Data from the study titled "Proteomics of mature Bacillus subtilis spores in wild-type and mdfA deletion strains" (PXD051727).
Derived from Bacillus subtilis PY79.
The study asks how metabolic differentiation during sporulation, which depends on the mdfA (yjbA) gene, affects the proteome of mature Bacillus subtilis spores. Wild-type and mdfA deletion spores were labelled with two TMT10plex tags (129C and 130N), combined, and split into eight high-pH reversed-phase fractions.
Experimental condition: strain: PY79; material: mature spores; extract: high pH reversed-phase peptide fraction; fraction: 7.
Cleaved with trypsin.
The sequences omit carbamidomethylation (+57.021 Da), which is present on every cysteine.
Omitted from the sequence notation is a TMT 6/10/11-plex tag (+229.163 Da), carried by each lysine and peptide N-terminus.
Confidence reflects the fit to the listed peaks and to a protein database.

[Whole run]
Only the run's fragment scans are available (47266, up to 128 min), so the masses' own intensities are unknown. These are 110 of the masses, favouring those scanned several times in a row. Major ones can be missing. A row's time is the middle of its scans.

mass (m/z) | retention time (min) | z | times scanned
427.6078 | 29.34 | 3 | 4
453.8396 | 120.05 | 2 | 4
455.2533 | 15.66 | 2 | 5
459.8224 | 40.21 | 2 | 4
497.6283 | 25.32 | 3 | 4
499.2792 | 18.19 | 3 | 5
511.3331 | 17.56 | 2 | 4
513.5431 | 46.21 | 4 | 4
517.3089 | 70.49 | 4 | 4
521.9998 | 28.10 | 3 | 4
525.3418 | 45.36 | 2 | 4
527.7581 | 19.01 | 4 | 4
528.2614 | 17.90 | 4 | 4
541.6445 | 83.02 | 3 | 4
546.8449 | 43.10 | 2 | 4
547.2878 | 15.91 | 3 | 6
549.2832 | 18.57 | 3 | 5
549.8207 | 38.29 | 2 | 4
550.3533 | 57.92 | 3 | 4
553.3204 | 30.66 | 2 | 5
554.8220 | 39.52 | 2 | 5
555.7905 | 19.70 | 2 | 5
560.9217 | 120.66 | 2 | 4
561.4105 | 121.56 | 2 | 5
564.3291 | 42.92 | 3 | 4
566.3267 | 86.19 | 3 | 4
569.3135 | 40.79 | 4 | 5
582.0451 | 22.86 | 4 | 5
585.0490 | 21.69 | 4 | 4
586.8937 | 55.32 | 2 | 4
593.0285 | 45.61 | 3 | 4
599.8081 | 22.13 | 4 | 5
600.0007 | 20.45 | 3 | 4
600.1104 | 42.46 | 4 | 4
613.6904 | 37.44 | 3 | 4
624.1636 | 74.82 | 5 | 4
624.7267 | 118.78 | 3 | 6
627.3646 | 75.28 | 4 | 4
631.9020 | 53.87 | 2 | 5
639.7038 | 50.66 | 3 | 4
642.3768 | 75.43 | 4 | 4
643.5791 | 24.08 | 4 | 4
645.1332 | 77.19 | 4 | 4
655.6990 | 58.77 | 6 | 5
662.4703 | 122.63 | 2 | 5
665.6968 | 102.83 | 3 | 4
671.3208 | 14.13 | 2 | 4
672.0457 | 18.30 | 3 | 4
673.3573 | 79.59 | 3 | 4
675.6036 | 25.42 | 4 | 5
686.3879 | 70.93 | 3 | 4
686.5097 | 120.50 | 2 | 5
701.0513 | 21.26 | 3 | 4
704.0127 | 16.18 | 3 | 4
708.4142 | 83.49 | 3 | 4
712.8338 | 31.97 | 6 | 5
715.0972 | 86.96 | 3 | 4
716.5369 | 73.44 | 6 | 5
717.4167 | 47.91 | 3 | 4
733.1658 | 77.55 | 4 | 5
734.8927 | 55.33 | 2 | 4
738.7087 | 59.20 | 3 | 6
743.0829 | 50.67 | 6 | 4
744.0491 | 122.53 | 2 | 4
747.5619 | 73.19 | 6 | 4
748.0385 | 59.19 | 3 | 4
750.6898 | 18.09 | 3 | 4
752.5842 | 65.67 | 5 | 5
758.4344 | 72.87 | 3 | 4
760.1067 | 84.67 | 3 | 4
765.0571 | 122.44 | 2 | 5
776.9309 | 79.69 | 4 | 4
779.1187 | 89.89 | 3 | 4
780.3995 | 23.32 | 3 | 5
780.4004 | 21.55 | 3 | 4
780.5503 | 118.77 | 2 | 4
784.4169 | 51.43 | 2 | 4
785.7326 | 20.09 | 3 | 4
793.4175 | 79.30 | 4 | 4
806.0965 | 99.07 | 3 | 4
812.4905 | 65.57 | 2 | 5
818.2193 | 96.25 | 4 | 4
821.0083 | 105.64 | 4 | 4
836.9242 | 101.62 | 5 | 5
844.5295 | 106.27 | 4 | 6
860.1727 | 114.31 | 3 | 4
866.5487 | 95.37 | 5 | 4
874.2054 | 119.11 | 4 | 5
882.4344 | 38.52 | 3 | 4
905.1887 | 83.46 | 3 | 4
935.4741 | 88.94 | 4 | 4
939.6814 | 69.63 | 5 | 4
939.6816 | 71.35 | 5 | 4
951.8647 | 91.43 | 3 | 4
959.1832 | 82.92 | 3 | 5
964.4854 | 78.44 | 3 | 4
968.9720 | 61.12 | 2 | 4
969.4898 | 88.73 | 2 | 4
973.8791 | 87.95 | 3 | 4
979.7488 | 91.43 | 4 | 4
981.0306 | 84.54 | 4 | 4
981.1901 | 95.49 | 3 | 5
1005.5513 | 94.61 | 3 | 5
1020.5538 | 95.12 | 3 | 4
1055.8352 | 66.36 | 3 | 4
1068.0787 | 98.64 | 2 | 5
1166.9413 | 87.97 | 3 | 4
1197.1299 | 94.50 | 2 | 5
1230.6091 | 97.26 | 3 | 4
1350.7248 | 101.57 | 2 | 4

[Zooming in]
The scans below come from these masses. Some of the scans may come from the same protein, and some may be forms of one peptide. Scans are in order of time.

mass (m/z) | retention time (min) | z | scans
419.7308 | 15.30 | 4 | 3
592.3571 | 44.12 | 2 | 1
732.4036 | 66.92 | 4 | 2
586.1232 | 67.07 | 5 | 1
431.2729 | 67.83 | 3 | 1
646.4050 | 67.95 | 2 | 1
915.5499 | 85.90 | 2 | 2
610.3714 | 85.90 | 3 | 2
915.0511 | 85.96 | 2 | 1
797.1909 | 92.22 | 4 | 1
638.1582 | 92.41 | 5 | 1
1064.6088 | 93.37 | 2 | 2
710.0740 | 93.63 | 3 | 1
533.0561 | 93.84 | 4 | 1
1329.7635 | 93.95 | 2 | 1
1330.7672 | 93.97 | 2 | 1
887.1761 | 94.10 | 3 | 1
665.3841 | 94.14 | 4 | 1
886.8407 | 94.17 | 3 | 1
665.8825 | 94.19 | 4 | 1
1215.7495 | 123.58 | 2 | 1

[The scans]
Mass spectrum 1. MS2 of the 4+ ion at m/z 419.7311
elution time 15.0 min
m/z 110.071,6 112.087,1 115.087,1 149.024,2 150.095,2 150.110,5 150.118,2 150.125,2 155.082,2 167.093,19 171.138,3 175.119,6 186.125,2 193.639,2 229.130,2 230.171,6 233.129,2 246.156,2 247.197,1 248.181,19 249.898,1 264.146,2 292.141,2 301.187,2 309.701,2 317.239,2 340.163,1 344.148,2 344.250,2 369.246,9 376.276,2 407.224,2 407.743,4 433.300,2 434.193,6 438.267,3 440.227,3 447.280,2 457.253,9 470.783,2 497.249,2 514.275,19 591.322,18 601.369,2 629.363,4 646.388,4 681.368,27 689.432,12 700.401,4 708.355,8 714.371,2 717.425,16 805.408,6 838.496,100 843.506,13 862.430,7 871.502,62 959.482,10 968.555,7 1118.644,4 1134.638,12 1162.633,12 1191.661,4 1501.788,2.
Suggested sequence: none found

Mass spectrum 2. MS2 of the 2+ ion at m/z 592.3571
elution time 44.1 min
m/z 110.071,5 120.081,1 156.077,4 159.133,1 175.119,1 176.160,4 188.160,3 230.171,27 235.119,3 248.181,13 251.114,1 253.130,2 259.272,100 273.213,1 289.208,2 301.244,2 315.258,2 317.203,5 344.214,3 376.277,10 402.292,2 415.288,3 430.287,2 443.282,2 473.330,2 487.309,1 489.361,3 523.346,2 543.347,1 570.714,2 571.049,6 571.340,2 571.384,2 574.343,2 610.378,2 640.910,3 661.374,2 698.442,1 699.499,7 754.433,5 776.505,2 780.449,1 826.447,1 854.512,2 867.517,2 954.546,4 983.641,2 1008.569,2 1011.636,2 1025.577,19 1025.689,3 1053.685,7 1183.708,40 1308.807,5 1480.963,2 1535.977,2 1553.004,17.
Suggested sequence: SIGSSFK
Confidence: 90%
Next best: none
From: Putative ATP-dependent helicase YeeB (yeeB, O34469)
Identified fragments: 120.081 immonium F; 230.171 cleaved tag; 289.208 a(1); 317.203 b(1); 376.277 y(1); 402.292 a(2); 430.287 b(2); 487.309 b(3); 523.346 y(2); 574.343 b(4); 610.378 y(3); 661.374 b(5); 754.433 y(5); 867.517 y(6); 1183.708 parent

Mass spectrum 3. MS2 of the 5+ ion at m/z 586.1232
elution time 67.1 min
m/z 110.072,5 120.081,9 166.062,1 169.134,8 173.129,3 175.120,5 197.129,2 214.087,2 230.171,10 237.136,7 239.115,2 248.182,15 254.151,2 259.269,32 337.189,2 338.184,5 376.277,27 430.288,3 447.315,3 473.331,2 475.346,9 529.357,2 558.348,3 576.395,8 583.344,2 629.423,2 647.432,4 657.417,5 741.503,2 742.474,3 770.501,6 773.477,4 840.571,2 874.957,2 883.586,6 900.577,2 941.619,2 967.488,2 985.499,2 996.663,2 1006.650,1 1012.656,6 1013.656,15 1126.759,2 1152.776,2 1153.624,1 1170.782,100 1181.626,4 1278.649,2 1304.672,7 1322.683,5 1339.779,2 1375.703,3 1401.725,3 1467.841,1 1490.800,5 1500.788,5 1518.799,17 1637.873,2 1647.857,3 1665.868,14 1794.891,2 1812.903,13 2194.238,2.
Suggested sequence: VHTPHGSFETPVFM[Oxidation]PVGTLATVK
Confidence: 90%
Next best: none
From: Queuine tRNA-ribosyltransferase (tgt, O32053)
Identified fragments: 110.072 immonium H; 120.081 immonium F; 230.171 cleaved tag; 254.151 internal-PVG; 376.277 y(1); 475.346 y(2); 576.395 y(3); 629.423 y(4)-H2O; 647.432 y(4); 900.577 y(7)-H2O; 1304.672 b(10)-H2O; 1322.683 b(10); 1401.725 b(11)-H2O; 1490.800 a(12); 1500.788 b(12)-H2O; 1518.799 b(12); 1637.873 a(13); 1647.857 b(13)-H2O; 1665.868 b(13); 1794.891 b(14)-H2O; 1812.903 b(14)
Probably co-isolated: TVQVLLIR (2+), giving 175.120 y(1); 430.288 b(2); 558.348 b(3); 657.417 b(4); 741.503 y(6); 770.501 b(5); 840.571 y(7); 883.586 b(6)

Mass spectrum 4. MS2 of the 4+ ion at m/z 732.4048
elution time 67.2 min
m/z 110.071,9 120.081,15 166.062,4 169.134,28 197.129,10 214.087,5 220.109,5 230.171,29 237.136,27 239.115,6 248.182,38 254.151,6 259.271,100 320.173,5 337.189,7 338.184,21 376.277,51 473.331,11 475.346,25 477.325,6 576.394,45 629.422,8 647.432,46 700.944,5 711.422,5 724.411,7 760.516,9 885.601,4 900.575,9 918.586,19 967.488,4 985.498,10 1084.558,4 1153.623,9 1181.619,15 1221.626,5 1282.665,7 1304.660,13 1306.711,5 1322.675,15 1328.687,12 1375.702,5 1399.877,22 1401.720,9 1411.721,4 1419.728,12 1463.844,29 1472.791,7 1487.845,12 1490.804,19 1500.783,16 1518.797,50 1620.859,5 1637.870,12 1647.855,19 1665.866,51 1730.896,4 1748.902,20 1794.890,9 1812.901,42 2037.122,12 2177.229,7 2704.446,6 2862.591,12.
The same neutral mass as scan 3, in a different charge state and at about the same time. The peaks in common include scan 3's b(10), b(12), b(13), b(14), y(1), y(2), y(3) and y(4).
Suggested sequence: VHTPHGSFETPVFM[Oxidation]PVGTLATVK
Confidence: 99%
Next best: none
From: Queuine tRNA-ribosyltransferase (tgt, O32053)
Identified fragments: 110.071 immonium H; 120.081 immonium F; 169.134 internal-PV-CO; 197.129 internal-PV; 230.171 cleaved tag; 239.115 internal-HT; 254.151 internal-PVG; 376.277 y(1); 475.346 y(2); 576.394 y(3); 629.422 y(4)-H2O; 647.432 y(4); 760.516 y(5); 900.575 y(7)-H2O; 918.586 y(7); 1221.626 b(9); 1304.660 b(10)-H2O; 1322.675 b(10); 1401.720 b(11)-H2O; 1419.728 b(11); 1490.804 a(12); 1500.783 b(12)-H2O; 1518.797 b(12); 1637.870 a(13); 1647.855 b(13)-H2O; 1665.866 b(13); 1748.902 b(14)-CH4SO; 1794.890 b(14)-H2O; 1812.901 b(14)

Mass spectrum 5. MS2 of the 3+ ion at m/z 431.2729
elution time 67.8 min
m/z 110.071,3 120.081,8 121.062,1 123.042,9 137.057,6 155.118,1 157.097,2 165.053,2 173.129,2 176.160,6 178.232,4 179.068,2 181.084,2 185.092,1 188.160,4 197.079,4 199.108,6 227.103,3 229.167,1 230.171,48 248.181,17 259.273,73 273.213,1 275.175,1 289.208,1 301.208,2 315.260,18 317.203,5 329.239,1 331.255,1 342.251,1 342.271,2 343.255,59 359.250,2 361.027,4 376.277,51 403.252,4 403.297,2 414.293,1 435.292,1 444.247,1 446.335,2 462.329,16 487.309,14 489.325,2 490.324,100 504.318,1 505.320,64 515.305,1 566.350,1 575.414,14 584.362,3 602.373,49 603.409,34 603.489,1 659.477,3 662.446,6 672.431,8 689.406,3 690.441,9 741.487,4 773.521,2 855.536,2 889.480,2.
Suggested sequence: LFLSPEK
Confidence: 98%
Next best: none
From: Queuine tRNA-ribosyltransferase (tgt, O32053)
Identified fragments: 120.081 immonium F; 157.097 internal-SP-CO; 185.092 internal-SP; 199.108 internal-PE-CO; 227.103 internal-PE; 230.171 cleaved tag; 315.260 a(1); 343.255 b(1); 359.250 y(1)-NH3; 376.277 y(1); 462.329 a(2); 487.309 y(2)-H2O; 490.324 b(2); 505.320 y(2); 575.414 a(3); 584.362 y(3)-H2O; 602.373 y(3); 603.409 b(3); 662.446 a(4); 672.431 b(4)-H2O; 689.406 y(4); 690.441 b(4)

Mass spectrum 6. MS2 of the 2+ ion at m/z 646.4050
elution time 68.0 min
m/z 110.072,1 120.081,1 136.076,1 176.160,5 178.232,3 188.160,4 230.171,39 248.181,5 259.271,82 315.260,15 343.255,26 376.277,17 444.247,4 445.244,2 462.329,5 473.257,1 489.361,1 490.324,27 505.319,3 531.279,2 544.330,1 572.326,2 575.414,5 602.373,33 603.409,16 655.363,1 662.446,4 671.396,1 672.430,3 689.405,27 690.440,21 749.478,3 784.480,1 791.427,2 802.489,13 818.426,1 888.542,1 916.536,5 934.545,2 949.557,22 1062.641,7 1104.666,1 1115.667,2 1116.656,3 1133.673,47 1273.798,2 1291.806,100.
The same neutral mass as scan 5, in a different charge state and at about the same time. Shared peaks include scan 5's b(1), b(2), b(3), b(4), y(1), y(2), y(3) and y(4).
Suggested sequence: LFLSPEK
Confidence: 99%
Next best: none
From: Queuine tRNA-ribosyltransferase (tgt, O32053)
Identified fragments: 120.081 immonium F; 230.171 cleaved tag; 315.260 a(1); 343.255 b(1); 376.277 y(1); 445.244 internal-FLSP; 462.329 a(2); 490.324 b(2); 505.319 y(2); 575.414 a(3); 602.373 y(3); 603.409 b(3); 662.446 a(4); 671.396 y(4)-H2O; 672.430 b(4)-H2O; 689.405 y(4); 690.440 b(4); 784.480 y(5)-H2O; 802.489 y(5); 888.542 a(6); 916.536 b(6); 949.557 y(6); 1291.806 parent

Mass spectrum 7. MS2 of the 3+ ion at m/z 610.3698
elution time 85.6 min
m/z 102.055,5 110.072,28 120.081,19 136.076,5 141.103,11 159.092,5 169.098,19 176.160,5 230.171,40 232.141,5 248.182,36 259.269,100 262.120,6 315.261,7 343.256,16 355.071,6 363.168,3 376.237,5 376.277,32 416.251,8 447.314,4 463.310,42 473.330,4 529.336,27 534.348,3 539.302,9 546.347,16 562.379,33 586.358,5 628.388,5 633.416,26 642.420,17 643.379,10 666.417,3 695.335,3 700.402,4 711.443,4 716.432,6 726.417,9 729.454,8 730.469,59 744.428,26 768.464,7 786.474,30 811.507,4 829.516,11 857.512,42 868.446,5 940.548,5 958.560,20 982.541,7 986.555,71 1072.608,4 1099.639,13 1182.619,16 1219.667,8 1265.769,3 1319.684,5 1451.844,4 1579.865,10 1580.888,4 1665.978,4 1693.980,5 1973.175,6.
Suggested sequence: IWISGAELPAVSK
Confidence: 99%
Next best: none
From: Uncharacterized protein YjqA (yjqA, O34593)
Identified fragments: 102.055 immonium E; 141.103 internal-PA-CO; 159.092 immonium W; 169.098 internal-PA; 230.171 cleaved tag; 315.261 a(1); 343.256 b(1); 376.277 y(1); 463.310 y(2); 529.336 b(2); 562.379 y(3); 633.416 y(4); 642.420 b(3); 711.443 b(4)-H2O; 729.454 b(4); 730.469 y(5); 768.464 b(5)-H2O; 786.474 b(5); 829.516 a(6); 857.512 b(6); 958.560 a(7); 986.555 b(7); 1099.639 b(8)

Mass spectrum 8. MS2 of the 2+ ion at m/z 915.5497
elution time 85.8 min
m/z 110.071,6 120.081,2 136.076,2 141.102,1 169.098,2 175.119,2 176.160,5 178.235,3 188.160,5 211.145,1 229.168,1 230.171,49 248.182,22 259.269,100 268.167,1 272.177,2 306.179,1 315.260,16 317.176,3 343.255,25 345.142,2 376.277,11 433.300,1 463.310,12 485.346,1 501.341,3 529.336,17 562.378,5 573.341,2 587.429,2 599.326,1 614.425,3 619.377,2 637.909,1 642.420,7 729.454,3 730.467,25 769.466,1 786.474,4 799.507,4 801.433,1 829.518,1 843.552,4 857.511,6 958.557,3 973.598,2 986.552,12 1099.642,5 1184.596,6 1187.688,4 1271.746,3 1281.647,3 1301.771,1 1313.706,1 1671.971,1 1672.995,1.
Suggested sequence: IWISGAELPAVSK isolated at M+1
Confidence: 99%
Next best: none
From: Uncharacterized protein YjqA (yjqA, O34593)
Identified fragments: 230.171 cleaved tag; 268.167 internal-PAV; 315.260 a(1); 343.255 b(1); 345.142 internal-SGAE; 376.277 y(1); 463.310 y(2); 501.341 a(2); 529.336 b(2); 562.378 y(3); 614.425 a(3); 642.420 b(3); 729.454 b(4); 730.467 y(5); 786.474 b(5); 829.518 a(6); 843.552 y(6); 857.511 b(6); 958.557 a(7); 986.552 b(7); 1099.642 b(8); 1187.688 y(10)

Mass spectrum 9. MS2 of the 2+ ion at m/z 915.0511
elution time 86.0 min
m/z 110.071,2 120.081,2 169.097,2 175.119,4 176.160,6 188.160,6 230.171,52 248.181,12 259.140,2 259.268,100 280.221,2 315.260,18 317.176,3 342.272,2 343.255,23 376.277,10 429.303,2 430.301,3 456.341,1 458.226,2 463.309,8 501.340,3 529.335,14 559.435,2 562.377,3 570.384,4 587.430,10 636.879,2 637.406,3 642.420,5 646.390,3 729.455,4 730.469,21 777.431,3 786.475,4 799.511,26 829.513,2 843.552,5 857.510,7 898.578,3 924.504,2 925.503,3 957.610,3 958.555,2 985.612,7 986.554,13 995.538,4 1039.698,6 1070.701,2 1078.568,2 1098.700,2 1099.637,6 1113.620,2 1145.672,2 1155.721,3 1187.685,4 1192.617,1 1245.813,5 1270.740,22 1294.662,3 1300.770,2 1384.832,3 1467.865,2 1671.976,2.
Same neutral mass as scan 7, in a different charge state and at about the same time. Shared peaks include scan 7's b(5), b(6), b(7), b(8), y(1), y(2), y(3) and y(5).
Suggested sequence: IWISGAELPAVSK
Confidence: 99%
Next best: none
From: Uncharacterized protein YjqA (yjqA, O34593)
Identified fragments: 230.171 cleaved tag; 315.260 a(1); 343.255 b(1); 376.277 y(1); 463.309 y(2); 501.340 a(2); 529.335 b(2); 562.377 y(3); 642.420 b(3); 729.455 b(4); 730.469 y(5); 786.475 b(5); 829.513 a(6); 843.552 y(6); 857.510 b(6); 958.555 a(7); 986.554 b(7); 1099.637 b(8); 1187.685 y(10); 1300.770 y(11)

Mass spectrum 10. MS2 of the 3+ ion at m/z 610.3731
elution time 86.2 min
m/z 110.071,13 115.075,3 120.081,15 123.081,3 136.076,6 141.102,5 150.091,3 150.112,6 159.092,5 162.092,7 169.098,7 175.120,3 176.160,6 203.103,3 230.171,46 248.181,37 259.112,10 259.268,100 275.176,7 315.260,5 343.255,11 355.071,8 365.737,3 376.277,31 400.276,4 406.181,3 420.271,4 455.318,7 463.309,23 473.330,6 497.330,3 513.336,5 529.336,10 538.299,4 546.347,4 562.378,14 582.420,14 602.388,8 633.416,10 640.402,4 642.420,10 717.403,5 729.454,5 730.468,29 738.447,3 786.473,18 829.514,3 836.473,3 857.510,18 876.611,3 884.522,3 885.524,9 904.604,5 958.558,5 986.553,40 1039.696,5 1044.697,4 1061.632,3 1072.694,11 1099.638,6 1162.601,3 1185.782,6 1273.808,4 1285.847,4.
The same neutral mass as scan 9, at another charge and at about the same time. The peaks in common include that scan's b(5), b(6), b(7), b(8), y(1), y(2), y(3) and y(5).
Suggested sequence: IWISGAELPAVSK
Confidence: 90%
Next best: none
From: Uncharacterized protein YjqA (yjqA, O34593)
Identified fragments: 159.092 immonium W; 230.171 cleaved tag; 315.260 a(1); 343.255 b(1); 365.737 y(5)^2; 376.277 y(1); 463.309 y(2); 529.336 b(2); 562.378 y(3); 633.416 y(4); 642.420 b(3); 729.454 b(4); 730.468 y(5); 786.473 b(5); 829.514 a(6); 857.510 b(6); 958.558 a(7); 986.553 b(7); 1099.638 b(8)

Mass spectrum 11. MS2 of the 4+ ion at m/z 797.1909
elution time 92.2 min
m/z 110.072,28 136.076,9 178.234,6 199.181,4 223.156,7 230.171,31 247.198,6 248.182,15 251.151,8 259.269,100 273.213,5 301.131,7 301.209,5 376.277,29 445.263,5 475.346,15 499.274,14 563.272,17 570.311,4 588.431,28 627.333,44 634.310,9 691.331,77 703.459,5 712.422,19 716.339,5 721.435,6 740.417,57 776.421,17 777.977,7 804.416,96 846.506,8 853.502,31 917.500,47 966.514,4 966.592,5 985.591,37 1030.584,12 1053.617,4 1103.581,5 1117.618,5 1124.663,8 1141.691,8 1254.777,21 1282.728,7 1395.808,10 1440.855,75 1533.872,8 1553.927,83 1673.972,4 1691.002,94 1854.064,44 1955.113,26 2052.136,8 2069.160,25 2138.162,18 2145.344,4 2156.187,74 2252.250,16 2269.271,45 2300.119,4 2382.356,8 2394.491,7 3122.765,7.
Suggested sequence: AM[Oxidation]DAGIILSNTYHLWLRPGQDIVK
Confidence: 99%
Next best: none
From: Queuine tRNA-ribosyltransferase (tgt, O32053)
Identified fragments: 110.072 immonium H; 136.076 immonium Y; 223.156 internal-HL-CO; 230.171 cleaved tag; 251.151 internal-HL; 273.213 a(1); 301.131 internal-YH; 301.209 b(1); 376.277 y(1); 475.346 y(2); 499.274 b(3)-CH4SO; 563.272 b(3); 570.311 b(4)-CH4SO; 588.431 y(3); 627.333 b(5)-CH4SO; 634.310 b(4); 691.331 b(5); 703.459 y(4); 712.422 y(10)-NH3^2; 740.417 b(6)-CH4SO; 776.421 a(6); 804.416 b(6); 853.502 b(7)-CH4SO; 917.500 b(7); 966.592 b(8)-CH4SO; 985.591 y(7); 1030.584 b(8); 1053.617 b(9)-CH4SO; 1117.618 b(9); 1124.663 y(8)-NH3; 1141.691 y(8); 1254.777 y(9); 1440.855 y(10); 1673.972 y(12)-NH3; 1691.002 y(12); 1854.064 y(13); 1955.113 y(14); 2052.136 y(15)-NH3; 2069.160 y(15); 2138.162 y(16)-H2O; 2156.187 y(16); 2252.250 y(17)-NH3; 2269.271 y(17); 2382.356 y(18)

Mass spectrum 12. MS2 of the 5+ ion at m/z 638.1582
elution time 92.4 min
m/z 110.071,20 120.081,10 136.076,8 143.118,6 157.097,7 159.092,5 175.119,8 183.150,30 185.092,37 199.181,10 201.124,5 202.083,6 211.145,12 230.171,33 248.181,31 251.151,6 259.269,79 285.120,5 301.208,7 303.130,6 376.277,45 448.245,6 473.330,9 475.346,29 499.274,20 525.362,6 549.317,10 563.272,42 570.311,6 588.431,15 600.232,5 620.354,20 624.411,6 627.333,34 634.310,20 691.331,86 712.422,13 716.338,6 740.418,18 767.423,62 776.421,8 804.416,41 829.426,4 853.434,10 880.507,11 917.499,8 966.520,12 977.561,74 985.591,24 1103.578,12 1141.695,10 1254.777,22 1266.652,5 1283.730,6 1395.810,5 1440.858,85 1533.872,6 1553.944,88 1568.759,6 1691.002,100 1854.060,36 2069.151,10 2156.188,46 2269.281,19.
Suggested sequence: AM[Oxidation]DAGIILSNTYHLWLRPGQDIVK isolated at M+1
Confidence: 98%
Next best: none
From: Queuine tRNA-ribosyltransferase (tgt, O32053)
Identified fragments: 110.071 immonium H; 136.076 immonium Y; 159.092 immonium W; 201.124 internal-LS; 202.083 internal-SN; 230.171 cleaved tag; 251.151 internal-HL; 285.120 internal-SNT-H2O; 301.208 b(1); 303.130 internal-SNT; 376.277 y(1); 448.245 b(2); 475.346 y(2); 499.274 b(3)-CH4SO; 563.272 b(3); 570.311 b(4)-CH4SO; 588.431 y(3); 627.333 b(5)-CH4SO; 634.310 b(4); 691.331 b(5); 712.422 y(10)-NH3^2; 740.418 b(6)-CH4SO; 776.421 a(6); 804.416 b(6); 917.499 b(7); 985.591 y(7); 1141.695 y(8); 1254.777 y(9); 1440.858 y(10); 1553.944 y(11); 1691.002 y(12); 1854.060 y(13); 2069.151 y(15); 2156.188 y(16); 2269.281 y(17)

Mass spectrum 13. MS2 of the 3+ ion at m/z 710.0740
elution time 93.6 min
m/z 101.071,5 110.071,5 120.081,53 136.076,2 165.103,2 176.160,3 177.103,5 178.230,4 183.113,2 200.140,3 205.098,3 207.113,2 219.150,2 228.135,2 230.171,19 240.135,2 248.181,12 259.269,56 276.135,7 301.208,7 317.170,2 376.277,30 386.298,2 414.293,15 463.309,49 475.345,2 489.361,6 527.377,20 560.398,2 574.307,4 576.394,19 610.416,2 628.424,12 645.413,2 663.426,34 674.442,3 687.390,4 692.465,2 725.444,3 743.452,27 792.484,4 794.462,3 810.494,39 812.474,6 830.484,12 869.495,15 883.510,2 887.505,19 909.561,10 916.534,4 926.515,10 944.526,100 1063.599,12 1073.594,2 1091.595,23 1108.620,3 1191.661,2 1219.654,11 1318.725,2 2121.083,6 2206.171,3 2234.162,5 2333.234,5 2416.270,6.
Suggested sequence: AILTDSGGFQVFSLSK
Confidence: 99%
Next best: none
From: Queuine tRNA-ribosyltransferase (tgt, O32053)
Identified fragments: 101.071 immonium Q; 120.081 immonium F; 177.103 internal-GF-CO; 200.140 internal-QV-CO; 205.098 internal-GF; 228.135 internal-QV; 230.171 cleaved tag; 276.135 internal-FQ; 301.208 b(1); 376.277 y(1); 386.298 a(2); 414.293 b(2); 463.309 y(2); 527.377 b(3); 576.394 y(3); 610.416 b(4)-H2O; 628.424 b(4); 645.413 y(4)-H2O; 663.426 y(4); 725.444 b(5)-H2O; 743.452 b(5); 792.484 y(5)-H2O; 810.494 y(5); 812.474 b(6)-H2O; 830.484 b(6); 869.495 b(7)-H2O; 887.505 b(7); 909.561 y(6); 916.534 a(8); 926.515 b(8)-H2O; 944.526 b(8); 1063.599 a(9); 1073.594 b(9)-H2O; 1091.595 b(9); 1191.661 a(10); 1219.654 b(10); 1318.725 b(11)

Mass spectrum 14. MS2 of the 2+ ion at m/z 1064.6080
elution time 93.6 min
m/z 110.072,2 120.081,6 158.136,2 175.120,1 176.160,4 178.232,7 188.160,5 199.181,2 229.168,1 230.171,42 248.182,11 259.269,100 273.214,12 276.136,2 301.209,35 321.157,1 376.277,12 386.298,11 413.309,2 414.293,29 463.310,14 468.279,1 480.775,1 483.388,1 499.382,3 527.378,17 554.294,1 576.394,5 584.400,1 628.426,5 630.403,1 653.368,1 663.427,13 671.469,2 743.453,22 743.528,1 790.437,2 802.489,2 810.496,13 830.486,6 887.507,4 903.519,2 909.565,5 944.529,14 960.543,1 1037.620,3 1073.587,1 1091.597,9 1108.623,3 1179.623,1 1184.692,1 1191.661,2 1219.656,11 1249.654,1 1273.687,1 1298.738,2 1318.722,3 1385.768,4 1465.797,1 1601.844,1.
The same neutral mass as scan 13, in a different charge state and at about the same time. Shared peaks include scan 13's b(10), b(11), y(1), y(2), y(3), y(4), y(5) and y(6).
Suggested sequence: AILTDSGGFQVFSLSK
Confidence: 99%
Next best: none
From: Queuine tRNA-ribosyltransferase (tgt, O32053)
Identified fragments: 120.081 immonium F; 230.171 cleaved tag; 273.214 a(1); 276.136 internal-FQ; 301.209 b(1); 376.277 y(1); 386.298 a(2); 414.293 b(2); 463.310 y(2); 499.382 a(3); 527.378 b(3); 576.394 y(3); 628.426 b(4); 663.427 y(4); 743.453 b(5); 802.489 a(6); 810.496 y(5); 830.486 b(6); 887.507 b(7); 909.565 y(6); 944.529 b(8); 1037.620 y(7); 1073.587 b(9)-H2O; 1091.597 b(9); 1184.692 y(8); 1191.661 a(10); 1219.656 b(10); 1298.738 y(10); 1318.722 b(11); 1385.768 y(11); 1465.797 b(12); 1601.844 y(13)

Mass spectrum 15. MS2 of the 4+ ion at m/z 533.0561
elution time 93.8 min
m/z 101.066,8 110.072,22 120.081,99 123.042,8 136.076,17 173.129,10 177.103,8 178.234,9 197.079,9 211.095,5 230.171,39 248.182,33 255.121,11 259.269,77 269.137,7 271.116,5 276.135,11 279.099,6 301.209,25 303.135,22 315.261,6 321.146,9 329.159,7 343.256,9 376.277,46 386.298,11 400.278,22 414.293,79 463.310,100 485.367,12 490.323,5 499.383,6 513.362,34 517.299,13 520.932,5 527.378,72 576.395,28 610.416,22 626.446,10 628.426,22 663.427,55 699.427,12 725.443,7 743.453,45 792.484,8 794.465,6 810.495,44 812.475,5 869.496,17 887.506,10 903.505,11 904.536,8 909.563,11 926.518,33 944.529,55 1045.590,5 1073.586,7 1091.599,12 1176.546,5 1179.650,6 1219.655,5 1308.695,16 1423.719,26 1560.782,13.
Suggested sequence: AILTDSGGFQVFSLSK isolated at M+1
Confidence: 99%
Next best: none
From: Queuine tRNA-ribosyltransferase (tgt, O32053)
Identified fragments: 120.081 immonium F; 230.171 cleaved tag; 276.135 internal-FQ; 301.209 b(1); 376.277 y(1); 386.298 a(2); 414.293 b(2); 463.310 y(2); 499.383 a(3); 527.378 b(3); 576.395 y(3); 610.416 b(4)-H2O; 628.426 b(4); 663.427 y(4); 725.443 b(5)-H2O; 743.453 b(5); 792.484 y(5)-H2O; 810.495 y(5); 812.475 b(6)-H2O; 869.496 b(7)-H2O; 887.506 b(7); 909.563 y(6); 926.518 b(8)-H2O; 944.529 b(8); 1073.586 b(9)-H2O; 1091.599 b(9); 1219.655 b(10)

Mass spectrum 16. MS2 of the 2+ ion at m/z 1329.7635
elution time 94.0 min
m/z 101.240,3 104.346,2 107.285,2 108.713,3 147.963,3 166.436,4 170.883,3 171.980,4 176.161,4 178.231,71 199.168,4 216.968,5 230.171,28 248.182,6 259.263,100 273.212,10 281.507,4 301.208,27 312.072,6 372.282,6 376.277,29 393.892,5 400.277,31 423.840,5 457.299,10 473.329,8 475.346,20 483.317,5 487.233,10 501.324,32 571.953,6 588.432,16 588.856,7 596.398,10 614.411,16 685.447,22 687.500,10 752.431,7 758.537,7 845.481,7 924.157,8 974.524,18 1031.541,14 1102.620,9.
Suggested sequence: AVTLACEGVNAGIGGPFGAVIVK
Confidence: 90%
Next best: none
From: Guanine deaminase (guaD, O34598)
Identified fragments: 230.171 cleaved tag; 273.212 a(1); 301.208 b(1); 372.282 a(2); 376.277 y(1); 400.277 b(2); 473.329 a(3); 475.346 y(2); 483.317 b(3)-H2O; 501.324 b(3); 588.432 y(3); 596.398 b(4)-H2O; 614.411 b(4); 685.447 b(5); 687.500 y(4); 758.537 y(5); 845.481 b(6); 974.524 b(7); 1031.541 b(8)

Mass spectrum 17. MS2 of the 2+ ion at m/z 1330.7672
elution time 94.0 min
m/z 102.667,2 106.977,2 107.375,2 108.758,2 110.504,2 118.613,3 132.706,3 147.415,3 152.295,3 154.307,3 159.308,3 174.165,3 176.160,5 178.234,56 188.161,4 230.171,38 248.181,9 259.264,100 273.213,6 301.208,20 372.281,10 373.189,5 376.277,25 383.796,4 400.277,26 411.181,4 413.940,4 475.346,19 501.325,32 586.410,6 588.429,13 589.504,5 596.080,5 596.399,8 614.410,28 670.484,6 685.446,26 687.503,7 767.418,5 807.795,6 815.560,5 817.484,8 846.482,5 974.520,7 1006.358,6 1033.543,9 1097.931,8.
Suggested sequence: AVTLACEGVNAGIGGPFGAVIVK isolated at M+2
Confidence: 98%
Next best: none
From: Guanine deaminase (guaD, O34598)
Identified fragments: 230.171 cleaved tag; 273.213 a(1); 301.208 b(1); 372.281 a(2); 373.189 internal-PFGA; 376.277 y(1); 400.277 b(2); 475.346 y(2); 501.325 b(3); 588.429 y(3); 596.399 b(4)-H2O; 614.410 b(4); 685.446 b(5); 687.503 y(4); 815.560 y(6); 974.520 b(7)

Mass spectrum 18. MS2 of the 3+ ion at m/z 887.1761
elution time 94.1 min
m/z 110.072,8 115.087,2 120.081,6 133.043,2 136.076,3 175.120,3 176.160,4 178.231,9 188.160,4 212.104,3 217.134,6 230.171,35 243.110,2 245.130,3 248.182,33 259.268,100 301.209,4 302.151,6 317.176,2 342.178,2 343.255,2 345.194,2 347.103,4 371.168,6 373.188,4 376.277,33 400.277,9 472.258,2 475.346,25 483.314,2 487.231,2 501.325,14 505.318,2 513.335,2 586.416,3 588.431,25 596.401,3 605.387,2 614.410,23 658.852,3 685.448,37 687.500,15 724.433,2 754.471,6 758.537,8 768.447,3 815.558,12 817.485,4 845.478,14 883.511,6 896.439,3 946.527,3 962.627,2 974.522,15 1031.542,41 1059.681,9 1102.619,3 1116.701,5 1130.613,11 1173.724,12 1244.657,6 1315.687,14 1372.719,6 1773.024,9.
Suggested sequence: AVTLACEGVNAGIGGPFGAVIVK isolated at M+1
Confidence: 99%
Next best: none
From: Guanine deaminase (guaD, O34598)
Identified fragments: 120.081 immonium F; 133.043 immonium C(cam); 212.104 internal-GGP; 217.134 internal-PF-CO; 230.171 cleaved tag; 243.110 internal-NAG; 245.130 internal-PF; 301.209 b(1); 302.151 internal-GPF; 342.178 internal-GVNA; 347.103 internal-CEG; 373.188 internal-PFGA; 376.277 y(1); 400.277 b(2); 472.258 internal-PFGAV; 475.346 y(2); 483.314 b(3)-H2O; 501.325 b(3); 586.416 a(4); 588.431 y(3); 596.401 b(4)-H2O; 614.410 b(4); 685.448 b(5); 687.500 y(4); 758.537 y(5); 815.558 y(6); 817.485 a(6); 845.478 b(6); 946.527 a(7); 962.627 y(7); 974.522 b(7); 1031.542 b(8); 1059.681 y(8); 1102.619 a(9); 1116.701 y(9); 1130.613 b(9); 1173.724 y(10); 1244.657 b(10); 1315.687 b(11); 1372.719 b(12)

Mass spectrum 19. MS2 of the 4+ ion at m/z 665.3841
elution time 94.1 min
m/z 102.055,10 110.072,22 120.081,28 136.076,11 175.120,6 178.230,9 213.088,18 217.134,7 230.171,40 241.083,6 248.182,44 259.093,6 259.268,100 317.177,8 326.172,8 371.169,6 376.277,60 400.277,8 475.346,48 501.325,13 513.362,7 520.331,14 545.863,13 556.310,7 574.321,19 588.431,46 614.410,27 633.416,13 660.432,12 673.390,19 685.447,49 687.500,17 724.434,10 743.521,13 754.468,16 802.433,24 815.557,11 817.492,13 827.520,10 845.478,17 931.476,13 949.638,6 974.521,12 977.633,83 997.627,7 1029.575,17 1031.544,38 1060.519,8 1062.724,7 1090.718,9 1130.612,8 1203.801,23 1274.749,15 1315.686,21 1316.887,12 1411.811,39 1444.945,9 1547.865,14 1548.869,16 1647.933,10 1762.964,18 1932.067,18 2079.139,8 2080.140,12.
Same neutral mass as scan 16, at another charge and at about the same time. The peaks in common include scan 16's b(5), b(6), b(7), b(8), y(1), y(2), y(3) and y(4).
Suggested sequence: AVTLACEGVNAGIGGPFGAVIVK
Confidence: 99%
Next best: none
From: Guanine deaminase (guaD, O34598)
Identified fragments: 102.055 immonium E; 120.081 immonium F; 230.171 cleaved tag; 376.277 y(1); 400.277 b(2); 475.346 y(2); 501.325 b(3); 588.431 y(3); 614.410 b(4); 685.447 b(5); 687.500 y(4); 815.557 y(6); 845.478 b(6); 974.521 b(7); 1031.544 b(8); 1130.612 b(9); 1315.686 b(11)

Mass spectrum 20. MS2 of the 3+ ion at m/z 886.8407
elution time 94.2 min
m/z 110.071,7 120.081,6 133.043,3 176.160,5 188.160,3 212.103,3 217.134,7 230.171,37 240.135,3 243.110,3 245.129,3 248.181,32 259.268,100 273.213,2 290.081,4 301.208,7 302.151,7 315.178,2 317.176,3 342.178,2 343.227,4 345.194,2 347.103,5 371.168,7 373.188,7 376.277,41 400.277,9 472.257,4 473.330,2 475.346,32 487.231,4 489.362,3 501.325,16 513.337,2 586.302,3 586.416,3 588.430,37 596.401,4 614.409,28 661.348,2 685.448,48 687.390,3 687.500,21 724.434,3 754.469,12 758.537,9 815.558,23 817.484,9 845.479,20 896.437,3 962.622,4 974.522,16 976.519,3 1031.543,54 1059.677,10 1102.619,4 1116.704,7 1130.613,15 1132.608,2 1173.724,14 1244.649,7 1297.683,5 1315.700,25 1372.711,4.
The same neutral mass as scan 19, in a different charge state and at about the same time. The peaks in common include scan 19's b(8), b(9), b(11), y(1), y(2), y(3), y(4) and y(6).
Suggested sequence: AVTLACEGVNAGIGGPFGAVIVK
Confidence: 99%
Next best: none
From: Guanine deaminase (guaD, O34598)
Identified fragments: 120.081 immonium F; 133.043 immonium C(cam); 212.103 internal-GGP; 217.134 internal-PF-CO; 230.171 cleaved tag; 243.110 internal-NAG; 245.129 internal-PF; 273.213 a(1); 290.081 internal-CE; 301.208 b(1); 302.151 internal-GPF; 342.178 internal-GVNA; 347.103 internal-CEG; 373.188 internal-PFGA; 376.277 y(1); 400.277 b(2); 472.257 internal-PFGAV; 473.330 a(3); 475.346 y(2); 501.325 b(3); 586.416 a(4); 588.430 y(3); 596.401 b(4)-H2O; 614.409 b(4); 685.448 b(5); 687.500 y(4); 758.537 y(5); 815.558 y(6); 817.484 a(6); 845.479 b(6); 962.622 y(7); 974.522 b(7); 1031.543 b(8); 1059.677 y(8); 1102.619 a(9); 1116.704 y(9); 1130.613 b(9); 1173.724 y(10); 1244.649 b(10); 1297.683 b(11)-H2O; 1315.700 b(11); 1372.711 b(12)

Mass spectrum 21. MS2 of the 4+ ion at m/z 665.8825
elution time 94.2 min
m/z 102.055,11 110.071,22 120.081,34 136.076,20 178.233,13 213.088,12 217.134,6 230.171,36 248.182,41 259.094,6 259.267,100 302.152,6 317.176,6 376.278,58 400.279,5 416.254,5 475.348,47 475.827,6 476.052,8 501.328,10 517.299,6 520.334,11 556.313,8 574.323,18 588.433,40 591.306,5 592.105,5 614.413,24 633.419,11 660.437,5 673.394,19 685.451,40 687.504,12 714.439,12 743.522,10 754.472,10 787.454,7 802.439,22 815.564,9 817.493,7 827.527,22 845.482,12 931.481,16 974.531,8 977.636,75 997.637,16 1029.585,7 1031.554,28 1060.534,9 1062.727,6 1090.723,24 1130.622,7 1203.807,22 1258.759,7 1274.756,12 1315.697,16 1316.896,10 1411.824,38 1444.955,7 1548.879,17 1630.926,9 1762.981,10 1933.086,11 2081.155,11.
Suggested sequence: AVTLACEGVNAGIGGPFGAVIVK isolated at M+2
Confidence: 98%
Next best: none
From: Guanine deaminase (guaD, O34598)
Identified fragments: 102.055 immonium E; 120.081 immonium F; 230.171 cleaved tag; 302.152 internal-GPF; 376.278 y(1); 400.279 b(2); 475.348 y(2); 501.328 b(3); 588.433 y(3); 614.413 b(4); 685.451 b(5); 687.504 y(4); 815.564 y(6); 817.493 a(6); 845.482 b(6); 974.531 b(7); 1031.554 b(8); 1130.622 b(9); 1315.697 b(11)

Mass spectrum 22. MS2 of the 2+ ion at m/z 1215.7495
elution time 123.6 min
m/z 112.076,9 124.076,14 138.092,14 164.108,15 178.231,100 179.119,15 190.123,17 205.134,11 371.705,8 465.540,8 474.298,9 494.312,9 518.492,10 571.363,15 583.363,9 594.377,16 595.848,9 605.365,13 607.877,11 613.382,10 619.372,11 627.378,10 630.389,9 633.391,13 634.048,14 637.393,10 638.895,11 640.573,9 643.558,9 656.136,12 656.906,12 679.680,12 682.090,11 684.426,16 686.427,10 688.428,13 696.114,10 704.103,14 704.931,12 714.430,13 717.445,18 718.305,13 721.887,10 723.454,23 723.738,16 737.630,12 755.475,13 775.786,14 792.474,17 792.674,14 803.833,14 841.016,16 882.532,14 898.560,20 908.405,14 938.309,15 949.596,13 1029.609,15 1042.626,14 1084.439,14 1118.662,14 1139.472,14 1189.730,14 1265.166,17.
Suggested sequence: none found

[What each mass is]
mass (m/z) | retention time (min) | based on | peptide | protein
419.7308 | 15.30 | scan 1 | unknown | -
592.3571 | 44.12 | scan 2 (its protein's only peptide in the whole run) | SIGSSFK | yeeB (rests on one peptide)
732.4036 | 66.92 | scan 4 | VHTPHGSFETPVFM[Oxidation]PVGTLATVK | tgt
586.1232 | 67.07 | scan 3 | VHTPHGSFETPVFM[Oxidation]PVGTLATVK | tgt
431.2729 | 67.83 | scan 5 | LFLSPEK | tgt
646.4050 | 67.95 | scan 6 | LFLSPEK | tgt
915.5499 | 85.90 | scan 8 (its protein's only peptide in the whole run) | IWISGAELPAVSK isolated at M+1 | yjqA (rests on one peptide)
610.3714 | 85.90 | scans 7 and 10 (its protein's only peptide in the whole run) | IWISGAELPAVSK | yjqA (rests on one peptide)
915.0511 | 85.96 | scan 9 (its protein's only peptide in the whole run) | IWISGAELPAVSK | yjqA (rests on one peptide)
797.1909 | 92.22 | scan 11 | AM[Oxidation]DAGIILSNTYHLWLRPGQDIVK | tgt
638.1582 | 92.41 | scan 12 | AM[Oxidation]DAGIILSNTYHLWLRPGQDIVK isolated at M+1 | tgt
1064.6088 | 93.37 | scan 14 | AILTDSGGFQVFSLSK | tgt
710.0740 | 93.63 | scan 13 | AILTDSGGFQVFSLSK | tgt
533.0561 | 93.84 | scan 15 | AILTDSGGFQVFSLSK isolated at M+1 | tgt
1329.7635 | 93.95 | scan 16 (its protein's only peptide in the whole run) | AVTLACEGVNAGIGGPFGAVIVK | guaD (rests on one peptide)
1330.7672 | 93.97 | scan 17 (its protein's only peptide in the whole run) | AVTLACEGVNAGIGGPFGAVIVK isolated at M+2 | guaD (rests on one peptide)
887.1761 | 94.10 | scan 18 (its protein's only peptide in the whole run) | AVTLACEGVNAGIGGPFGAVIVK isolated at M+1 | guaD (rests on one peptide)
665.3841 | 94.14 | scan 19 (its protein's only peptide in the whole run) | AVTLACEGVNAGIGGPFGAVIVK | guaD (rests on one peptide)
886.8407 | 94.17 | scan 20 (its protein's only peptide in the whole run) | AVTLACEGVNAGIGGPFGAVIVK | guaD (rests on one peptide)
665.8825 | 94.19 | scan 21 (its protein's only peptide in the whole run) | AVTLACEGVNAGIGGPFGAVIVK isolated at M+2 | guaD (rests on one peptide)
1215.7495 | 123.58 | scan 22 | unknown | -

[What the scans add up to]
- Scans 3, 4, 5, 6, 11, 12, 13, 14 and 15: 4 peptides of Queuine tRNA-ribosyltransferase (tgt, O32053). These scans cover residues 24-46, 55-78, 92-107 and 127-133 of its 381 residues.